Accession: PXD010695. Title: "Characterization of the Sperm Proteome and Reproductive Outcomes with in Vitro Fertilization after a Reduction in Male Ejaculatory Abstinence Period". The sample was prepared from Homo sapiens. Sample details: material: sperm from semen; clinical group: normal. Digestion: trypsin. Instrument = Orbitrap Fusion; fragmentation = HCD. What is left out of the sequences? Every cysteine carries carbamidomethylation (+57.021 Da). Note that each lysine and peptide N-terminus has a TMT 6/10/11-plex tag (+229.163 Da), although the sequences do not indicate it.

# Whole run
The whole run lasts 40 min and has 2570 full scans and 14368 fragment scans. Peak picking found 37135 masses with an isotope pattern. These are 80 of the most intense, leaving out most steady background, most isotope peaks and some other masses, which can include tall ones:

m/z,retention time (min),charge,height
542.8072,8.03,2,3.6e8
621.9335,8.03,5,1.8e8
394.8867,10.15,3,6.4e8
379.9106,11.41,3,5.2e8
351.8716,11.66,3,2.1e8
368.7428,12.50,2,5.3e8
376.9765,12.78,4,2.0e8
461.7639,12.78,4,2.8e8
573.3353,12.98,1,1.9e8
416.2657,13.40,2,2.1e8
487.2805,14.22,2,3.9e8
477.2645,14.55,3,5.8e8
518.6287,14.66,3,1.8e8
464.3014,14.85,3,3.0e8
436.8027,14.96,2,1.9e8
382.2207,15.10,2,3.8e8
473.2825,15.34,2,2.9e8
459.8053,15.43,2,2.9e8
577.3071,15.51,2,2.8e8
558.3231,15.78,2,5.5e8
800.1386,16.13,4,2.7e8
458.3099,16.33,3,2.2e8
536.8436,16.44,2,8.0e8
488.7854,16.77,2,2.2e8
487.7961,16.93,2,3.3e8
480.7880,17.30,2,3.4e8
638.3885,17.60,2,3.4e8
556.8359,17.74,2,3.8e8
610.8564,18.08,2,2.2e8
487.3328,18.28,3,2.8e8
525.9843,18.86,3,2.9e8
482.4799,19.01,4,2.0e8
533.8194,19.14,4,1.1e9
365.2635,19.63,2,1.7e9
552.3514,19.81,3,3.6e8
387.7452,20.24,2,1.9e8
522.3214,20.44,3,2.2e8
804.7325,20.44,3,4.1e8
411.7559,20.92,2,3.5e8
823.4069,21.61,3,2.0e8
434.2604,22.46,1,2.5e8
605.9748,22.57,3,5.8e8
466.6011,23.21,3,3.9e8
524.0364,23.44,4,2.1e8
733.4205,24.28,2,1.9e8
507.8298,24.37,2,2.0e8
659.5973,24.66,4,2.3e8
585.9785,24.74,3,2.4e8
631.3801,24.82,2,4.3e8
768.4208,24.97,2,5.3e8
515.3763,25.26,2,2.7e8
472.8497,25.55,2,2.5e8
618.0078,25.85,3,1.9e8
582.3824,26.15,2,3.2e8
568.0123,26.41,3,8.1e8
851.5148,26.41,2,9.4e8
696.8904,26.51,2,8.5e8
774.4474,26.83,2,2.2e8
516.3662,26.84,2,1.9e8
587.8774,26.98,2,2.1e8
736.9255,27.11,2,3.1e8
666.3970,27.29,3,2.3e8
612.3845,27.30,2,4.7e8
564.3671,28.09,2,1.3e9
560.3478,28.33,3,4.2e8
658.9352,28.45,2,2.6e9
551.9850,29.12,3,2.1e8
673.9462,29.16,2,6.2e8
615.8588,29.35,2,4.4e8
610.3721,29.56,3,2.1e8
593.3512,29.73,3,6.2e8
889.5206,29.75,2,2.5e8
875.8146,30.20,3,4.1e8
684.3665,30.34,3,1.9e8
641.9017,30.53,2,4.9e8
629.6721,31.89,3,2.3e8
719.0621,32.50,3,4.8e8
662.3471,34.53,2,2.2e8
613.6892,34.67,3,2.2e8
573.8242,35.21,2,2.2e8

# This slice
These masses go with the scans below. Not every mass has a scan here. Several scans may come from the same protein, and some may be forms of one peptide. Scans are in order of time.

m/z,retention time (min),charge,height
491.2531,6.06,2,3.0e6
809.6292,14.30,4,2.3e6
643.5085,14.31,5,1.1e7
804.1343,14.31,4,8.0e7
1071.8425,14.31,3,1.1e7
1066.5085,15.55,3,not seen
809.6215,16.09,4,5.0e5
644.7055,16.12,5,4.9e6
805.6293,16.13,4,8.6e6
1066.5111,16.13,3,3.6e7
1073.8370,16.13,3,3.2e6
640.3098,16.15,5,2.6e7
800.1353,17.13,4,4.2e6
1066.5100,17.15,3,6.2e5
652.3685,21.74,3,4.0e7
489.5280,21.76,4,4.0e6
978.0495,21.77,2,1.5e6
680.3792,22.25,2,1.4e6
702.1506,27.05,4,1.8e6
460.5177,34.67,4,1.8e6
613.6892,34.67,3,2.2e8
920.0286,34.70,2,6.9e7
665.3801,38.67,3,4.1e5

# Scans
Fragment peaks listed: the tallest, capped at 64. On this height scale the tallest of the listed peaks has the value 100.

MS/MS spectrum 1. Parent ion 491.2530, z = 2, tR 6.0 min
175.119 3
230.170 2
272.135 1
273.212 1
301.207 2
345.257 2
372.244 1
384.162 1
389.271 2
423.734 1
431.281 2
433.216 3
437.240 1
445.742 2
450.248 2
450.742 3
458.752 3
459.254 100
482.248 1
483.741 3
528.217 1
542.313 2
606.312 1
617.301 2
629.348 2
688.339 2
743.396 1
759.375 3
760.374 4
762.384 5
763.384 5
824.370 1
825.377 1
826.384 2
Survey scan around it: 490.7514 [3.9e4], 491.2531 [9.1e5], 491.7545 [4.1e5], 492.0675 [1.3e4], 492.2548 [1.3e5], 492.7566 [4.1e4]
Peak identities: 175.119 = y1; 301.207 = b1; 372.244 = b2; 606.312 = b4; 272.135 = y2-NH3; 617.301 = y6-CH4SO; 542.313 = b4-CH4SO; 629.348 = b5-CH4SO; 273.212 = a1; 431.281 = a3; 459.254 = p-CH4SO^2; 482.248 = p-H2O^2; 230.170 = cleaved tag
Interpretation: AASM(+15.99)SNR 0.90
Source protein: A-kinase anchor protein 4 (AKAP4, Q5JQC9)

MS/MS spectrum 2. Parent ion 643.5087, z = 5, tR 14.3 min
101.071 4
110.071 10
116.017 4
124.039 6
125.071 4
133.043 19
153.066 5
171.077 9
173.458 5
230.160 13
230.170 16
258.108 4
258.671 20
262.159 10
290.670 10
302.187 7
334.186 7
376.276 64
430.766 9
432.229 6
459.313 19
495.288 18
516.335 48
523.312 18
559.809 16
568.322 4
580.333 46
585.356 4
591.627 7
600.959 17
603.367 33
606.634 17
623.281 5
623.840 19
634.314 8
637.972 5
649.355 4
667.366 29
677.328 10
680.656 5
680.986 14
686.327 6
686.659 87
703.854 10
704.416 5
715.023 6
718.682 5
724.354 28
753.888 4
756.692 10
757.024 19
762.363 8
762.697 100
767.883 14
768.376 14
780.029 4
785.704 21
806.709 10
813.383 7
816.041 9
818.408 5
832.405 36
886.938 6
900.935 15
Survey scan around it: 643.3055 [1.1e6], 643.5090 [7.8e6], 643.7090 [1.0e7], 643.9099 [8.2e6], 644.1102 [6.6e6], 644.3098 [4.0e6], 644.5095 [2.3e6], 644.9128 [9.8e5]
Peak identities: 376.276 = y1; 523.312 = y2; 262.159 = y2^2; 580.333 = y3; 290.670 = y3^2; 667.366 = y4; 334.186 = y4^2; 432.229 = b2; 430.766 = b4^2; 495.288 = b5^2; 559.809 = b6^2; 623.840 = b7^2; 703.854 = b8^2; 767.883 = b9^2; 832.405 = b10^2; 900.935 = b11^2; 600.959 = b11^3; 686.659 = b13^3; 724.354 = b14^3; 762.697 = b15^3; 816.041 = b16^3; 459.313 = y2-CH4SO; 230.160 = y2-CH4SO^2; 516.335 = y3-CH4SO; 258.671 = y3-CH4SO^2; 603.367 = y4-CH4SO; 649.355 = y4-H2O; 302.187 = y4-CH4SO^2; 704.416 = y5-CH4SO; 258.108 = int(EQ); 101.071 = immonium Q; 110.071 = immonium H; 133.043 = immonium C(cam); 230.170 = cleaved tag
Interpretation: SDKAEEQCQEHQELDCTSGM(+15.99)K 0.99
Source protein: A-kinase anchor protein 4 (AKAP4, Q5JQC9)

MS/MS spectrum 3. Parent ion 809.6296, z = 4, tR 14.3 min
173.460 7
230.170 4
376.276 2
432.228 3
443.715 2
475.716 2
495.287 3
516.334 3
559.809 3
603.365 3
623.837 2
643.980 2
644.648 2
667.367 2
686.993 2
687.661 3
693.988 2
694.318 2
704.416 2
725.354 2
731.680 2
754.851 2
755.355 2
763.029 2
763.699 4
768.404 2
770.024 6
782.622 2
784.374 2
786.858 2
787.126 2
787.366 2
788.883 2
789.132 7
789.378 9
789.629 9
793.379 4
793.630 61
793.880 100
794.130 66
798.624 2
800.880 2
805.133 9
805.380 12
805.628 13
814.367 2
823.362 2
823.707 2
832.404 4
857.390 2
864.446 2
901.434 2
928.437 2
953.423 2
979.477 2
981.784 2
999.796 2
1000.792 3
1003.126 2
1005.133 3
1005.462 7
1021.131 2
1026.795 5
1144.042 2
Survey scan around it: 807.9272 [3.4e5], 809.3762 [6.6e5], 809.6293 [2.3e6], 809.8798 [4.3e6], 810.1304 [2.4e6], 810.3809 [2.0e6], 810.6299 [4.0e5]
Peak identities: none
Interpretation: no reliable match

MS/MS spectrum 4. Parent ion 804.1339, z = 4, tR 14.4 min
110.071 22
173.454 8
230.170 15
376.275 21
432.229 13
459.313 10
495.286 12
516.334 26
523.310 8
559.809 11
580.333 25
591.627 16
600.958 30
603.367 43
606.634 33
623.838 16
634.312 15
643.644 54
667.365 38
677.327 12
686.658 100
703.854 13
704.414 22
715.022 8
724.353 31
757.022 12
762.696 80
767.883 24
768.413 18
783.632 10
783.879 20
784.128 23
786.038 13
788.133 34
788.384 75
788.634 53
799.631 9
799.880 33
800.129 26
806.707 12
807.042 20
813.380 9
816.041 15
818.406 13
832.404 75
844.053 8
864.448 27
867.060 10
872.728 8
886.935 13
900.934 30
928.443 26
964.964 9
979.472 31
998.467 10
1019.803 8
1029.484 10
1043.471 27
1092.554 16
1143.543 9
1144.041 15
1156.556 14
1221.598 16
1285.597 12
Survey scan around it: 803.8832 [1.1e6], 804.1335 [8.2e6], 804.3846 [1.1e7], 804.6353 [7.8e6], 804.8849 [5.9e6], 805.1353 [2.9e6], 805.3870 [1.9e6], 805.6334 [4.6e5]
Same neutral mass as scan 2, in a different charge state and at about the same time. The peaks in common include that scan's b13^3, b14^3, b15^3, b16^3, y1, y2, y3 and y4.
Peak identities: 376.275 = y1; 523.310 = y2; 580.333 = y3; 667.365 = y4; 768.413 = y5; 928.443 = y6; 1043.471 = y7; 1156.556 = y8; 1285.597 = y9; 432.229 = b2; 495.286 = b5^2; 559.809 = b6^2; 623.838 = b7^2; 703.854 = b8^2; 767.883 = b9^2; 832.404 = b10^2; 900.934 = b11^2; 600.958 = b11^3; 964.964 = b12^2; 643.644 = b12^3; 1029.484 = b13^2; 686.658 = b13^3; 724.353 = b14^3; 1143.543 = b15^2; 762.696 = b15^3; 816.041 = b16^3; 459.313 = y2-CH4SO; 516.334 = y3-CH4SO; 603.367 = y4-CH4SO; 704.414 = y5-CH4SO; 864.448 = y6-CH4SO; 979.472 = y7-CH4SO; 1092.554 = y8-CH4SO; 1221.598 = y9-CH4SO; 788.133 = p-CH4SO^4; 799.631 = p-H2O^4; 799.880 = p-NH3^4; 110.071 = immonium H; 230.170 = cleaved tag; 788.384 = p-CH4SO^4 isotope; 788.634 = p-CH4SO^4 2nd isotope; 800.129 = p-NH3^4 isotope; 1144.041 = b15^2 isotope
Interpretation: SDKAEEQCQEHQELDCTSGM(+15.99)K 0.99
Source protein: A-kinase anchor protein 4 (AKAP4, Q5JQC9)

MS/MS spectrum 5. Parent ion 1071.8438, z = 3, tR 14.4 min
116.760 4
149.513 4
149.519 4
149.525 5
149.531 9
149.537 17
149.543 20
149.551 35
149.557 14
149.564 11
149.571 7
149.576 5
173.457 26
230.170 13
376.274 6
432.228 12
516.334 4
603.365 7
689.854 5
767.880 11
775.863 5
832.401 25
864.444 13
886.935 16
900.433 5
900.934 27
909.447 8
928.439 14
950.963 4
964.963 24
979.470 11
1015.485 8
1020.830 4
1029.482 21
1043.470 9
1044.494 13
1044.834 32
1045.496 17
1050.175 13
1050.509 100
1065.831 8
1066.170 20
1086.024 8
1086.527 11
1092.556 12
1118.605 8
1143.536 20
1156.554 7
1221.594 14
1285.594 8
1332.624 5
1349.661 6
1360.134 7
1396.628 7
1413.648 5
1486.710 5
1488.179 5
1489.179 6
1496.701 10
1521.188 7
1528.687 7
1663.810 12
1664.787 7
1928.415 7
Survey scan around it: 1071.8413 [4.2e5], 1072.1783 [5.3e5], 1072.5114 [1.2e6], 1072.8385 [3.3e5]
Same neutral mass as scan 2, at another charge and at about the same time. The peaks in common include that scan's b2, b9^2, b10^2, b11^2 and y1.
Peak identities: 376.274 = y1; 928.439 = y6; 1043.470 = y7; 1156.554 = y8; 1285.594 = y9; 1413.648 = y10; 775.863 = y11^2; 432.228 = b2; 1118.605 = b6; 767.880 = b9^2; 1663.810 = b10; 832.401 = b10^2; 900.934 = b11^2; 964.963 = b12^2; 1029.482 = b13^2; 1086.024 = b14^2; 1143.536 = b15^2; 516.334 = y3-CH4SO; 603.365 = y4-CH4SO; 864.444 = y6-CH4SO; 979.470 = y7-CH4SO; 1092.556 = y8-CH4SO; 1221.594 = y9-CH4SO; 1349.661 = y10-CH4SO; 1396.628 = y10-NH3; 1486.710 = y11-CH4SO; 1050.509 = p-CH4SO^3; 1065.831 = p-H2O^3; 1066.170 = p-NH3^3; 230.170 = cleaved tag; 1086.527 = b14^2 isotope
Interpretation: SDKAEEQCQEHQELDCTSGM(+15.99)K 0.99
Source protein: A-kinase anchor protein 4 (AKAP4, Q5JQC9)

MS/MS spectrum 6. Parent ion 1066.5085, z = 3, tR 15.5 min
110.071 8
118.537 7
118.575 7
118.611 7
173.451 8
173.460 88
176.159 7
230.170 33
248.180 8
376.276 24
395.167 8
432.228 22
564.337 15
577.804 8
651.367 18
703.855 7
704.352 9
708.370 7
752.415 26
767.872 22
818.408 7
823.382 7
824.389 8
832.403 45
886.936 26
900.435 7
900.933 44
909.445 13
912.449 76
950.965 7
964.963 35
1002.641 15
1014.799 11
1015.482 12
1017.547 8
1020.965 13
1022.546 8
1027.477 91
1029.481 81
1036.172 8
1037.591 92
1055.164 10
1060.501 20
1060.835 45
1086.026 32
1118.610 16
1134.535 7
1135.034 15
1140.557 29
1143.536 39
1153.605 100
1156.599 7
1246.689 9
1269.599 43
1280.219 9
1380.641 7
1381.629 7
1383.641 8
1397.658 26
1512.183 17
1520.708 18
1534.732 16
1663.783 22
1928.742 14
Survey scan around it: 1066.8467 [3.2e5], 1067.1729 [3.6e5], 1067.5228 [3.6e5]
Relative to scan 4, the neutral mass is about 16.00 Da lighter. The peaks in common include scan 4's b8^2, b9^2, b10^2, b11^2, b12^2, b13^2, b15^2 and y1. Shifted by that mass: scan 4's y3 to 564.337, y4 to 651.367, y5 to 752.415, y6 to 912.449, y7 to 1027.477.
Peak identities: 376.276 = y1; 564.337 = y3; 651.367 = y4; 752.415 = y5; 912.449 = y6; 1027.477 = y7; 1140.557 = y8; 1269.599 = y9; 1397.658 = y10; 1383.641 = y19^2; 432.228 = b2; 1118.610 = b6; 703.855 = b8^2; 767.872 = b9^2; 1663.783 = b10; 832.403 = b10^2; 900.933 = b11^2; 964.963 = b12^2; 1029.481 = b13^2; 1086.026 = b14^2; 1143.536 = b15^2; 1380.641 = y10-NH3; 1020.965 = b13-NH3^2; 1134.535 = b15-H2O^2; 1135.034 = b15-NH3^2; 1060.501 = p-H2O^3; 1060.835 = p-NH3^3; 395.167 = int(QEH); 110.071 = immonium H; 230.170 = cleaved tag; 704.352 = b8^2 isotope
Interpretation: SDKAEEQCQEHQELDCTSGMK 0.99
Source protein: A-kinase anchor protein 4 (AKAP4, Q5JQC9)

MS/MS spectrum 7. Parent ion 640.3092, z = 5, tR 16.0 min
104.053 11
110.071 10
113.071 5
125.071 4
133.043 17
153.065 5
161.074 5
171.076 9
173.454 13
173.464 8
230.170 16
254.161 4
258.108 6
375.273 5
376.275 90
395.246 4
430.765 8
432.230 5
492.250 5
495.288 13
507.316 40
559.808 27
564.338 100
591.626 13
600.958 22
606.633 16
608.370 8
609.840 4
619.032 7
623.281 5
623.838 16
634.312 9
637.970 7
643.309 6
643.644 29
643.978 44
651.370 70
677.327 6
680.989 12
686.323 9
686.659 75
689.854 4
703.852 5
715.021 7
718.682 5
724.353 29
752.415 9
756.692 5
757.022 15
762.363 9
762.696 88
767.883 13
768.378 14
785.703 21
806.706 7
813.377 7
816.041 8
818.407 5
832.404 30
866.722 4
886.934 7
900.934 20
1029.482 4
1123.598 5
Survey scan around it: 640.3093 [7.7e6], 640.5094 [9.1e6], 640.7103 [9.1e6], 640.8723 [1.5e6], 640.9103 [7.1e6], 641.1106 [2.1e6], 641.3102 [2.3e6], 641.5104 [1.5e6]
The same neutral mass as scan 6, in a different charge state and at about the same time. Shared peaks include that scan's b9^2, b10^2, b11^2, b13^2, y1, y3, y4 and y5.
Peak identities: 376.275 = y1; 507.316 = y2; 254.161 = y2^2; 564.338 = y3; 651.370 = y4; 752.415 = y5; 432.230 = b2; 395.246 = b3^2; 430.765 = b4^2; 495.288 = b5^2; 559.808 = b6^2; 623.838 = b7^2; 703.852 = b8^2; 767.883 = b9^2; 832.404 = b10^2; 900.934 = b11^2; 600.958 = b11^3; 643.644 = b12^3; 1029.482 = b13^2; 686.659 = b13^3; 724.353 = b14^3; 762.696 = b15^3; 816.041 = b16^3; 258.108 = int(EQ); 104.053 = immonium M; 110.071 = immonium H; 133.043 = immonium C(cam); 230.170 = cleaved tag; 643.978 = b12^3 isotope; 768.378 = b9^2 isotope
Interpretation: SDKAEEQCQEHQELDCTSGMK 0.99
Source protein: A-kinase anchor protein 4 (AKAP4, Q5JQC9)

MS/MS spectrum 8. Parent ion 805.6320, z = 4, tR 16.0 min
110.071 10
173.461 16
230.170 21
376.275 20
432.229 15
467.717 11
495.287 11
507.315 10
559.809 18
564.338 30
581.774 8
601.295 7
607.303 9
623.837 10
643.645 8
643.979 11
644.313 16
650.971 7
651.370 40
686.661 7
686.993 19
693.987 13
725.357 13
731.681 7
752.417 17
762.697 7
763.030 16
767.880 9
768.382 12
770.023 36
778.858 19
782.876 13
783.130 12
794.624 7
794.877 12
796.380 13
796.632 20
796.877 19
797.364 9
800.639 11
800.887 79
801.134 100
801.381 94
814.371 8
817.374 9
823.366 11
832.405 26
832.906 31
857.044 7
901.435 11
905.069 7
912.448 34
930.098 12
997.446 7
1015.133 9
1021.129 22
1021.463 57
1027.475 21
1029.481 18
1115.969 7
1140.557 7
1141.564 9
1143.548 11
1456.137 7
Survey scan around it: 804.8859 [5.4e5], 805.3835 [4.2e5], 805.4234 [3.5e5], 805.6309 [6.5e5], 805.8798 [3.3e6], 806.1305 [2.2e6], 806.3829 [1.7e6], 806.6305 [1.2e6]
Against scan 7, this peptide measures about 21.99 Da heavier. Shared peaks include scan 7's b9^2, b10^2, b12^3, y1, y2, y3, y4 and y5. Moved by the same mass, divided by the ion's charge: scan 7's b13^3 to 693.987, b14^3 to 731.681, b15^3 to 770.023, b16^3 to 823.366.
Peak identities: 376.275 = y1; 507.315 = y2; 564.338 = y3; 651.370 = y4; 752.417 = y5; 912.448 = y6; 1027.475 = y7; 1140.557 = y8; 778.858 = y11^2; 1115.969 = y16^2; 930.098 = y19^3; 432.229 = b2; 495.287 = b5^2; 559.809 = b6^2; 623.837 = b7^2; 767.880 = b9^2; 832.405 = b10^2; 643.645 = b12^3; 693.987 = b13^3; 731.681 = b14^3; 770.023 = b15^3; 823.366 = b16^3; 857.044 = b17^3; 905.069 = b19^3; 110.071 = immonium H; 230.170 = cleaved tag; 643.979 = b12^3 isotope; 644.313 = b12^3 2nd isotope; 768.382 = b9^2 isotope; 832.906 = b10^2 isotope; 1141.564 = y8 isotope
Interpretation: SDKAEEQCQEHQELDCTSGMK, carrying a sodium ion in place of a proton (+21.982 Da) at an undetermined site 0.90
Source protein: A-kinase anchor protein 4 (AKAP4, Q5JQC9)

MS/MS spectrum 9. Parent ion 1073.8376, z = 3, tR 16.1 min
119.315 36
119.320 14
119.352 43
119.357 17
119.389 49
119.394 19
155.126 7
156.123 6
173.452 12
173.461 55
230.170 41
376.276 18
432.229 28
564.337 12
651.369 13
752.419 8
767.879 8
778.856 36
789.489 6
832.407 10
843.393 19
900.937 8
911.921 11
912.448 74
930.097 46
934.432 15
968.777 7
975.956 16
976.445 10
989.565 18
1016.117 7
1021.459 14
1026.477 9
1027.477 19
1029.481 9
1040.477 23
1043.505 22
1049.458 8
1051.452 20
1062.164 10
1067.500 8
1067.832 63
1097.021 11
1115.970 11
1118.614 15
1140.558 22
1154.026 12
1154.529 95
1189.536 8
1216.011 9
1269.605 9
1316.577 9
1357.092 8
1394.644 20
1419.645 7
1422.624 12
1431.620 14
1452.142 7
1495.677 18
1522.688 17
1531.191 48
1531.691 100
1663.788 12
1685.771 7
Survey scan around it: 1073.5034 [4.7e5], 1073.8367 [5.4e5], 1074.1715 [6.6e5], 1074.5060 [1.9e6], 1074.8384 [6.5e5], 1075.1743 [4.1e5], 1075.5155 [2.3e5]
The same neutral mass and time as scan 8, whose y4, y5, y6, y7, y8, y11^2, y16^2 and y19^3 are here too. So this is probably the same peptide, although on its own this scan gives no match.
Peak identities: none
Interpretation: unknown

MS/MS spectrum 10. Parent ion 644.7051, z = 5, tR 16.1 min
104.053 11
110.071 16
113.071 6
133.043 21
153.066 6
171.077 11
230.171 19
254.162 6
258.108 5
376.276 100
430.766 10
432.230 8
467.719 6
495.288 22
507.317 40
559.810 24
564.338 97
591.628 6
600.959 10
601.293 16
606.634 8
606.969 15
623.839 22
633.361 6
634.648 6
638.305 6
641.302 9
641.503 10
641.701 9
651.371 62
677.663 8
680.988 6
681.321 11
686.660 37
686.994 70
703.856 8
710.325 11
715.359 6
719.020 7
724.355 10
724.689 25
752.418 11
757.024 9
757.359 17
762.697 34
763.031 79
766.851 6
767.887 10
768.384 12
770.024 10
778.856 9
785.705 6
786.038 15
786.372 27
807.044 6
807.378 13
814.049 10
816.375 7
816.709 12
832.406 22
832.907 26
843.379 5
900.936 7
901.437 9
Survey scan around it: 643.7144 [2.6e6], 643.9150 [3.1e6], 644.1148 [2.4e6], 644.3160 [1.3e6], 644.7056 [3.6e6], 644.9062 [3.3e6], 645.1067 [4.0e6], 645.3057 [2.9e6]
Same neutral mass as scan 8, in a different charge state and at about the same time. A modification may sit on another residue here, which would move the fragments between the two sites. Recurring here: scan 8's b10^2, b15^3, y1, y2, y3, y4, y5 and y11^2.
Peak identities: 376.276 = y1; 507.317 = y2; 254.162 = y2^2; 564.338 = y3; 651.371 = y4; 752.418 = y5; 710.325 = y10^2; 778.856 = y11^2; 843.379 = y12^2; 432.230 = b2; 430.766 = b4^2; 495.288 = b5^2; 559.810 = b6^2; 623.839 = b7^2; 703.856 = b8^2; 767.887 = b9^2; 832.406 = b10^2; 900.936 = b11^2; 600.959 = b11^3; 686.660 = b13^3; 724.355 = b14^3; 770.024 = b15^3; 633.361 = y4-H2O; 641.302 = p-NH3^5; 258.108 = int(EQ); 104.053 = immonium M; 110.071 = immonium H; 133.043 = immonium C(cam); 230.171 = cleaved tag; 601.293 = b11^3 isotope; 641.503 = p-NH3^5 isotope; 641.701 = p-NH3^5 2nd isotope; 686.994 = b13^3 isotope; 724.689 = b14^3 isotope; 768.384 = b9^2 isotope; 832.907 = b10^2 isotope; 901.437 = b11^2 isotope
Interpretation: SDKAEEQCQEHQELDCTSGMK and a sodium ion in place of a proton (+21.982 Da), position not fixed by the fragments 0.90
Source protein: A-kinase anchor protein 4 (AKAP4, Q5JQC9)

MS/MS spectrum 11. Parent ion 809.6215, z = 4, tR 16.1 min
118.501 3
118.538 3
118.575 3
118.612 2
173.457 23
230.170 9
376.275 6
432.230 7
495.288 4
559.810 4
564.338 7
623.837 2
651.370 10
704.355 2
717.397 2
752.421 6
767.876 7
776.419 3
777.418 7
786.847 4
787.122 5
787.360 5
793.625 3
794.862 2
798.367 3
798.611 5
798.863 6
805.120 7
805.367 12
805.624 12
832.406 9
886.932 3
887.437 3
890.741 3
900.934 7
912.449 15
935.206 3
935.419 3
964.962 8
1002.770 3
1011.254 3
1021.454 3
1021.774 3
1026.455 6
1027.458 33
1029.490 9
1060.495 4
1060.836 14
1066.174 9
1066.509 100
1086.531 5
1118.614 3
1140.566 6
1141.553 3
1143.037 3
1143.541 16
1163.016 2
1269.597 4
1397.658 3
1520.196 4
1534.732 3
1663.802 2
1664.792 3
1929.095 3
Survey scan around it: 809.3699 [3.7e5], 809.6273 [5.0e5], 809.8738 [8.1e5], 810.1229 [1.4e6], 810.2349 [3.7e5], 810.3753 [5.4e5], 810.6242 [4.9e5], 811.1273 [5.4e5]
Compared with scan 7, the neutral mass is about 37.95 Da heavier. The peaks in common include scan 7's b9^2, b10^2, b11^2, b13^2, y1, y3, y4 and y5.
Peak identities: 376.275 = y1; 564.338 = y3; 651.370 = y4; 752.421 = y5; 912.449 = y6; 786.847 = y11^2; 935.419 = y19^3; 432.230 = b2; 495.288 = b5^2; 1118.614 = b6; 559.810 = b6^2; 623.837 = b7^2; 767.876 = b9^2; 1663.802 = b10; 832.406 = b10^2; 900.934 = b11^2; 964.962 = b12^2; 1029.490 = b13^2; 805.120 = p-H2O^4; 805.367 = p-NH3^4; 230.170 = cleaved tag; 805.624 = p-NH3^4 isotope; 1664.792 = b10 isotope
Interpretation: SDKAEEQCQEHQELDCTSGMK and a calcium ion in place of two protons (+37.947 Da), position not fixed by the fragments 0.90
Source protein: A-kinase anchor protein 4 (AKAP4, Q5JQC9)

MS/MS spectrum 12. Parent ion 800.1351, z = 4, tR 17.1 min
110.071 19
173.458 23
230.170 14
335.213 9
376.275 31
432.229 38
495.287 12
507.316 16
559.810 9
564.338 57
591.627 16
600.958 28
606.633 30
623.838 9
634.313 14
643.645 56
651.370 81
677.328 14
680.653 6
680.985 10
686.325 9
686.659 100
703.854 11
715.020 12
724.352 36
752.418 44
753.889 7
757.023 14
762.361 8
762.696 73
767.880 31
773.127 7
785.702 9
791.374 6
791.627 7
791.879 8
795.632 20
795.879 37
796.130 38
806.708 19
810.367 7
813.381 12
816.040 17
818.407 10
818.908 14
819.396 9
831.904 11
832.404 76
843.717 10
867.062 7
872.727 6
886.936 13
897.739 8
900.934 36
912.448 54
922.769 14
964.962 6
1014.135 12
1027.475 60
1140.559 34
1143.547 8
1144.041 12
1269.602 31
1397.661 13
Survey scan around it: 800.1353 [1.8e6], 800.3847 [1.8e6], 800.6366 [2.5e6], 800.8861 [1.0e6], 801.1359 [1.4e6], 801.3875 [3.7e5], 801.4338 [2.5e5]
Same neutral mass as scan 7, at another charge. The peaks in common include that scan's b14^3, b15^3, b16^3, y1, y2, y3, y4 and y5.
Peak identities: 376.275 = y1; 507.316 = y2; 564.338 = y3; 651.370 = y4; 752.418 = y5; 912.448 = y6; 1027.475 = y7; 1140.559 = y8; 1269.602 = y9; 1397.661 = y10; 922.769 = y19^3; 432.229 = b2; 495.287 = b5^2; 559.810 = b6^2; 623.838 = b7^2; 703.854 = b8^2; 767.880 = b9^2; 832.404 = b10^2; 900.934 = b11^2; 600.958 = b11^3; 964.962 = b12^2; 643.645 = b12^3; 686.659 = b13^3; 724.352 = b14^3; 1143.547 = b15^2; 762.696 = b15^3; 816.040 = b16^3; 897.739 = b19^3; 795.632 = p-H2O^4; 795.879 = p-NH3^4; 110.071 = immonium H; 230.170 = cleaved tag; 796.130 = p-NH3^4 isotope; 1144.041 = b15^2 isotope
Interpretation: SDKAEEQCQEHQELDCTSGMK 0.99
Source protein: A-kinase anchor protein 4 (AKAP4, Q5JQC9)

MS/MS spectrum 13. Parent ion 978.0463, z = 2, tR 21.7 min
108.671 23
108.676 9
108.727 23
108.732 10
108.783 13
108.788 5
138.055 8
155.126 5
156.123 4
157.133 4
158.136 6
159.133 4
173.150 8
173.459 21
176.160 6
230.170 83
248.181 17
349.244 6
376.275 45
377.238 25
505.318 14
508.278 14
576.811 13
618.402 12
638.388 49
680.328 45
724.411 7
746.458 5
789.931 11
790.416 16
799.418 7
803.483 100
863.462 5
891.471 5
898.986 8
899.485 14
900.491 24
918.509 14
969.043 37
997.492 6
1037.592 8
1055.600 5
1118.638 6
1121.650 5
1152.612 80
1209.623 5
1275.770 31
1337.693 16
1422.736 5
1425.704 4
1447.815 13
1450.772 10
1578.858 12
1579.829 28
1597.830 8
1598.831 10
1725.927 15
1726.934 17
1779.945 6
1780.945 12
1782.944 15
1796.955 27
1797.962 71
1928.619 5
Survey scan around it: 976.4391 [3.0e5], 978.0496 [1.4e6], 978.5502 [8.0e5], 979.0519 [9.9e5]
Peak identities: 376.275 = y1; 505.318 = y2; 618.402 = y3; 746.458 = y4; 803.483 = y5; 918.509 = y6; 1275.770 = y7; 638.388 = y7^2; 1447.815 = y9; 724.411 = y9^2; 1578.858 = y10; 789.931 = y10^2; 377.238 = b1; 508.278 = b2; 680.328 = b4; 1037.592 = b5; 1152.612 = b6; 576.811 = b6^2; 1209.623 = b7; 1337.693 = b8; 1450.772 = b9; 1579.829 = b10; 790.416 = b10^2; 900.491 = y6-H2O; 349.244 = a1; 969.043 = p-H2O^2; 230.170 = cleaved tag
Interpretation: FMGDKDGQLEK 0.99
Source protein: A-kinase anchor protein 4 (AKAP4, Q5JQC9)

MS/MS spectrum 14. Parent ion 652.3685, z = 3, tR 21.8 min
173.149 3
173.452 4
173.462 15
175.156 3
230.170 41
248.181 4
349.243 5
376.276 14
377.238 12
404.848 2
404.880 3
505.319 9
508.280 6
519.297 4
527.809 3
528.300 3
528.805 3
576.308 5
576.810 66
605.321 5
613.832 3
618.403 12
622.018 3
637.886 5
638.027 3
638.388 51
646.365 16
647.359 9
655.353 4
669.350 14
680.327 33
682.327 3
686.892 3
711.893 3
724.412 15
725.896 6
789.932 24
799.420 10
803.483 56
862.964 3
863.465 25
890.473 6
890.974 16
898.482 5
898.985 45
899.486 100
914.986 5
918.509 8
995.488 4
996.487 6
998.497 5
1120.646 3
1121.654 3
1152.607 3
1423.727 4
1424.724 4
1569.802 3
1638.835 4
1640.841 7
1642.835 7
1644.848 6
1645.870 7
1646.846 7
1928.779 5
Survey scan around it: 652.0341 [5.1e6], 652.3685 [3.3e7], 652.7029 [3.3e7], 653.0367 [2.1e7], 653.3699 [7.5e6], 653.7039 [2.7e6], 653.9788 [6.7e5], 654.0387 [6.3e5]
Same neutral mass as scan 13, at another charge and at about the same time. The peaks in common include scan 13's y1, y2, y3, y5, y6, y7^2, y9^2 and y10^2.
Peak identities: 376.276 = y1; 505.319 = y2; 618.403 = y3; 803.483 = y5; 918.509 = y6; 638.388 = y7^2; 724.412 = y9^2; 789.932 = y10^2; 377.238 = b1; 508.280 = b2; 680.327 = b4; 519.297 = b5^2; 1152.607 = b6; 576.810 = b6^2; 605.321 = b7^2; 669.350 = b8^2; 725.896 = b9^2; 686.892 = y8-H2O^2; 349.243 = a1; 646.365 = p-H2O^3; 230.170 = cleaved tag
Interpretation: FMGDKDGQLEK 0.99
Source protein: A-kinase anchor protein 4 (AKAP4, Q5JQC9)

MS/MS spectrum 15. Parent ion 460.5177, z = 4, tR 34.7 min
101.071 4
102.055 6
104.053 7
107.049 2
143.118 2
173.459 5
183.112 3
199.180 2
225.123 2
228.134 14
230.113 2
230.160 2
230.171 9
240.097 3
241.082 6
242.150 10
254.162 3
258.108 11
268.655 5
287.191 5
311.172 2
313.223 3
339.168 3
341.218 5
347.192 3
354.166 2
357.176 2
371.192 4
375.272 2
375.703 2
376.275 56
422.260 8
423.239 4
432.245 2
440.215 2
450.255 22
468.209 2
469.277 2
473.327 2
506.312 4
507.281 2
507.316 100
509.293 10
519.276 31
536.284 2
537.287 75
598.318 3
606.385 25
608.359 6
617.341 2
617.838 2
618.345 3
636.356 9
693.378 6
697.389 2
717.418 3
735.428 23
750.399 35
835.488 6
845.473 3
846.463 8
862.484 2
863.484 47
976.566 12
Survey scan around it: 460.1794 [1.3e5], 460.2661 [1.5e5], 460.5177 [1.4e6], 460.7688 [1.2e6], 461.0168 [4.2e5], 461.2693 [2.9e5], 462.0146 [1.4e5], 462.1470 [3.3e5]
Peak identities: 376.275 = y1; 507.316 = y2; 254.162 = y2^2; 606.385 = y3; 735.428 = y4; 432.245 = y5^2; 287.191 = b1; 450.255 = b2; 537.287 = b3; 636.356 = b4; 693.378 = b5; 750.399 = b6; 863.484 = b7; 976.566 = b8; 717.418 = y4-H2O; 846.463 = y5-NH3; 423.239 = y5-H2O^2; 519.276 = b3-H2O; 618.345 = b4-H2O; 845.473 = b7-H2O; 422.260 = a2; 509.293 = a3; 608.359 = a4; 835.488 = a7; 228.134 = int(GGL); 230.113 = int(QE-CO); 240.097 = int(QE-H2O); 242.150 = int(LQ); 258.108 = int(QE); 339.168 = int(QEV-H2O); 341.218 = int(GGLL); 357.176 = int(QEV); 371.192 = int(LQE); 101.071 = immonium Q; 102.055 = immonium E; 104.053 = immonium M; 230.171 = cleaved tag
Interpretation: GYSVGGLLQEVMK 0.99
Source protein: A-kinase anchor protein 4 (AKAP4, Q5JQC9)

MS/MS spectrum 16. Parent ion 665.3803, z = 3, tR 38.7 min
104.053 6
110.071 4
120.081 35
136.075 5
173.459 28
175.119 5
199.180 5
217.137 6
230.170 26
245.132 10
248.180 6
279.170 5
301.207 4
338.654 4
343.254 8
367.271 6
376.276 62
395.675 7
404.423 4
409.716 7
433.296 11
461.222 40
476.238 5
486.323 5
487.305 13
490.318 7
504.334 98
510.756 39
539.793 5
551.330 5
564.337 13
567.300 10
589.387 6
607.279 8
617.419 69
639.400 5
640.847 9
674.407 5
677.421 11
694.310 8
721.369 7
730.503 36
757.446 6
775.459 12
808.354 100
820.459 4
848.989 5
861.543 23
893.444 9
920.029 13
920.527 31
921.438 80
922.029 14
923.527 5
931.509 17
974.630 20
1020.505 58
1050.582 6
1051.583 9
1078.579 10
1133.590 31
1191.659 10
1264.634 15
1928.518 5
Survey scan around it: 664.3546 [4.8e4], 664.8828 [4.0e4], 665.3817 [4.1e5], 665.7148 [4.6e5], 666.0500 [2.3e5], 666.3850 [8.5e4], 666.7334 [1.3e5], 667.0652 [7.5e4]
Peak identities: 376.276 = y1; 504.334 = y2; 617.419 = y3; 730.503 = y4; 861.543 = y5; 974.630 = y6; 476.238 = b2; 607.279 = b3; 694.310 = b4; 808.354 = b5; 921.438 = b6; 1020.505 = b7; 1133.590 = b8; 1264.634 = b9; 486.323 = y2-H2O; 487.305 = y2-NH3; 893.444 = a6; 217.137 = int(LM-CO); 245.132 = int(LM); 104.053 = immonium M; 230.170 = cleaved tag
Interpretation: MDMSNIVLMLIQK 0.99
Source protein: A-kinase anchor protein 4 (AKAP4, Q5JQC9)

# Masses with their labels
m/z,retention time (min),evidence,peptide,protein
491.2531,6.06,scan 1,AASM(+15.99)SNR,AKAP4
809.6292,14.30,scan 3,unknown,-
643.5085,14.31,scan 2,SDKAEEQCQEHQELDCTSGM(+15.99)K,AKAP4
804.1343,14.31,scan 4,SDKAEEQCQEHQELDCTSGM(+15.99)K,AKAP4
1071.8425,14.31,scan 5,SDKAEEQCQEHQELDCTSGM(+15.99)K,AKAP4
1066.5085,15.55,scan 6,SDKAEEQCQEHQELDCTSGMK,AKAP4
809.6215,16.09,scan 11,"SDKAEEQCQEHQELDCTSGMK plus a calcium ion in place of two protons (+37.947 Da), site not determined",AKAP4
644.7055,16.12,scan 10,"SDKAEEQCQEHQELDCTSGMK plus a sodium ion in place of a proton (+21.982 Da), site not determined",AKAP4
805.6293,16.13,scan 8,SDKAEEQCQEHQELDCTSGMK with a sodium ion in place of a proton (+21.982 Da); the site is not settled,AKAP4
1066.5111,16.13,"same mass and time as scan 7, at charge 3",SDKAEEQCQEHQELDCTSGMK,AKAP4
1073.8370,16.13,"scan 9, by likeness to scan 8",SDKAEEQCQEHQELDCTSGMK with a sodium ion in place of a proton (+21.982 Da); the site is not settled,AKAP4
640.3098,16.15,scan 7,SDKAEEQCQEHQELDCTSGMK,AKAP4
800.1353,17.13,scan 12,SDKAEEQCQEHQELDCTSGMK,AKAP4
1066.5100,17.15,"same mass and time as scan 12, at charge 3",SDKAEEQCQEHQELDCTSGMK,AKAP4
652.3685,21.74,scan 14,FMGDKDGQLEK,AKAP4
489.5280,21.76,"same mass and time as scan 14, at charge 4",FMGDKDGQLEK,AKAP4
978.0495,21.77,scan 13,FMGDKDGQLEK,AKAP4
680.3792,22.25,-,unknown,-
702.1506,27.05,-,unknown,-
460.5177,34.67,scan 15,GYSVGGLLQEVMK,AKAP4
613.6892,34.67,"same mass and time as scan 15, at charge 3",GYSVGGLLQEVMK,AKAP4
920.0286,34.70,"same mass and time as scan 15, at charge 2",GYSVGGLLQEVMK,AKAP4
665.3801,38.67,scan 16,MDMSNIVLMLIQK,AKAP4

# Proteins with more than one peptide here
- Scans 1, 2, 4, 5, 6, 7, 8, 10, 11, 12, 13, 14, 15 and 16: 5 peptides of A-kinase anchor protein 4 (AKAP4, Q5JQC9). These scans cover residues 624-636, 663-690, 793-803 and 815-827 of its 854 residues.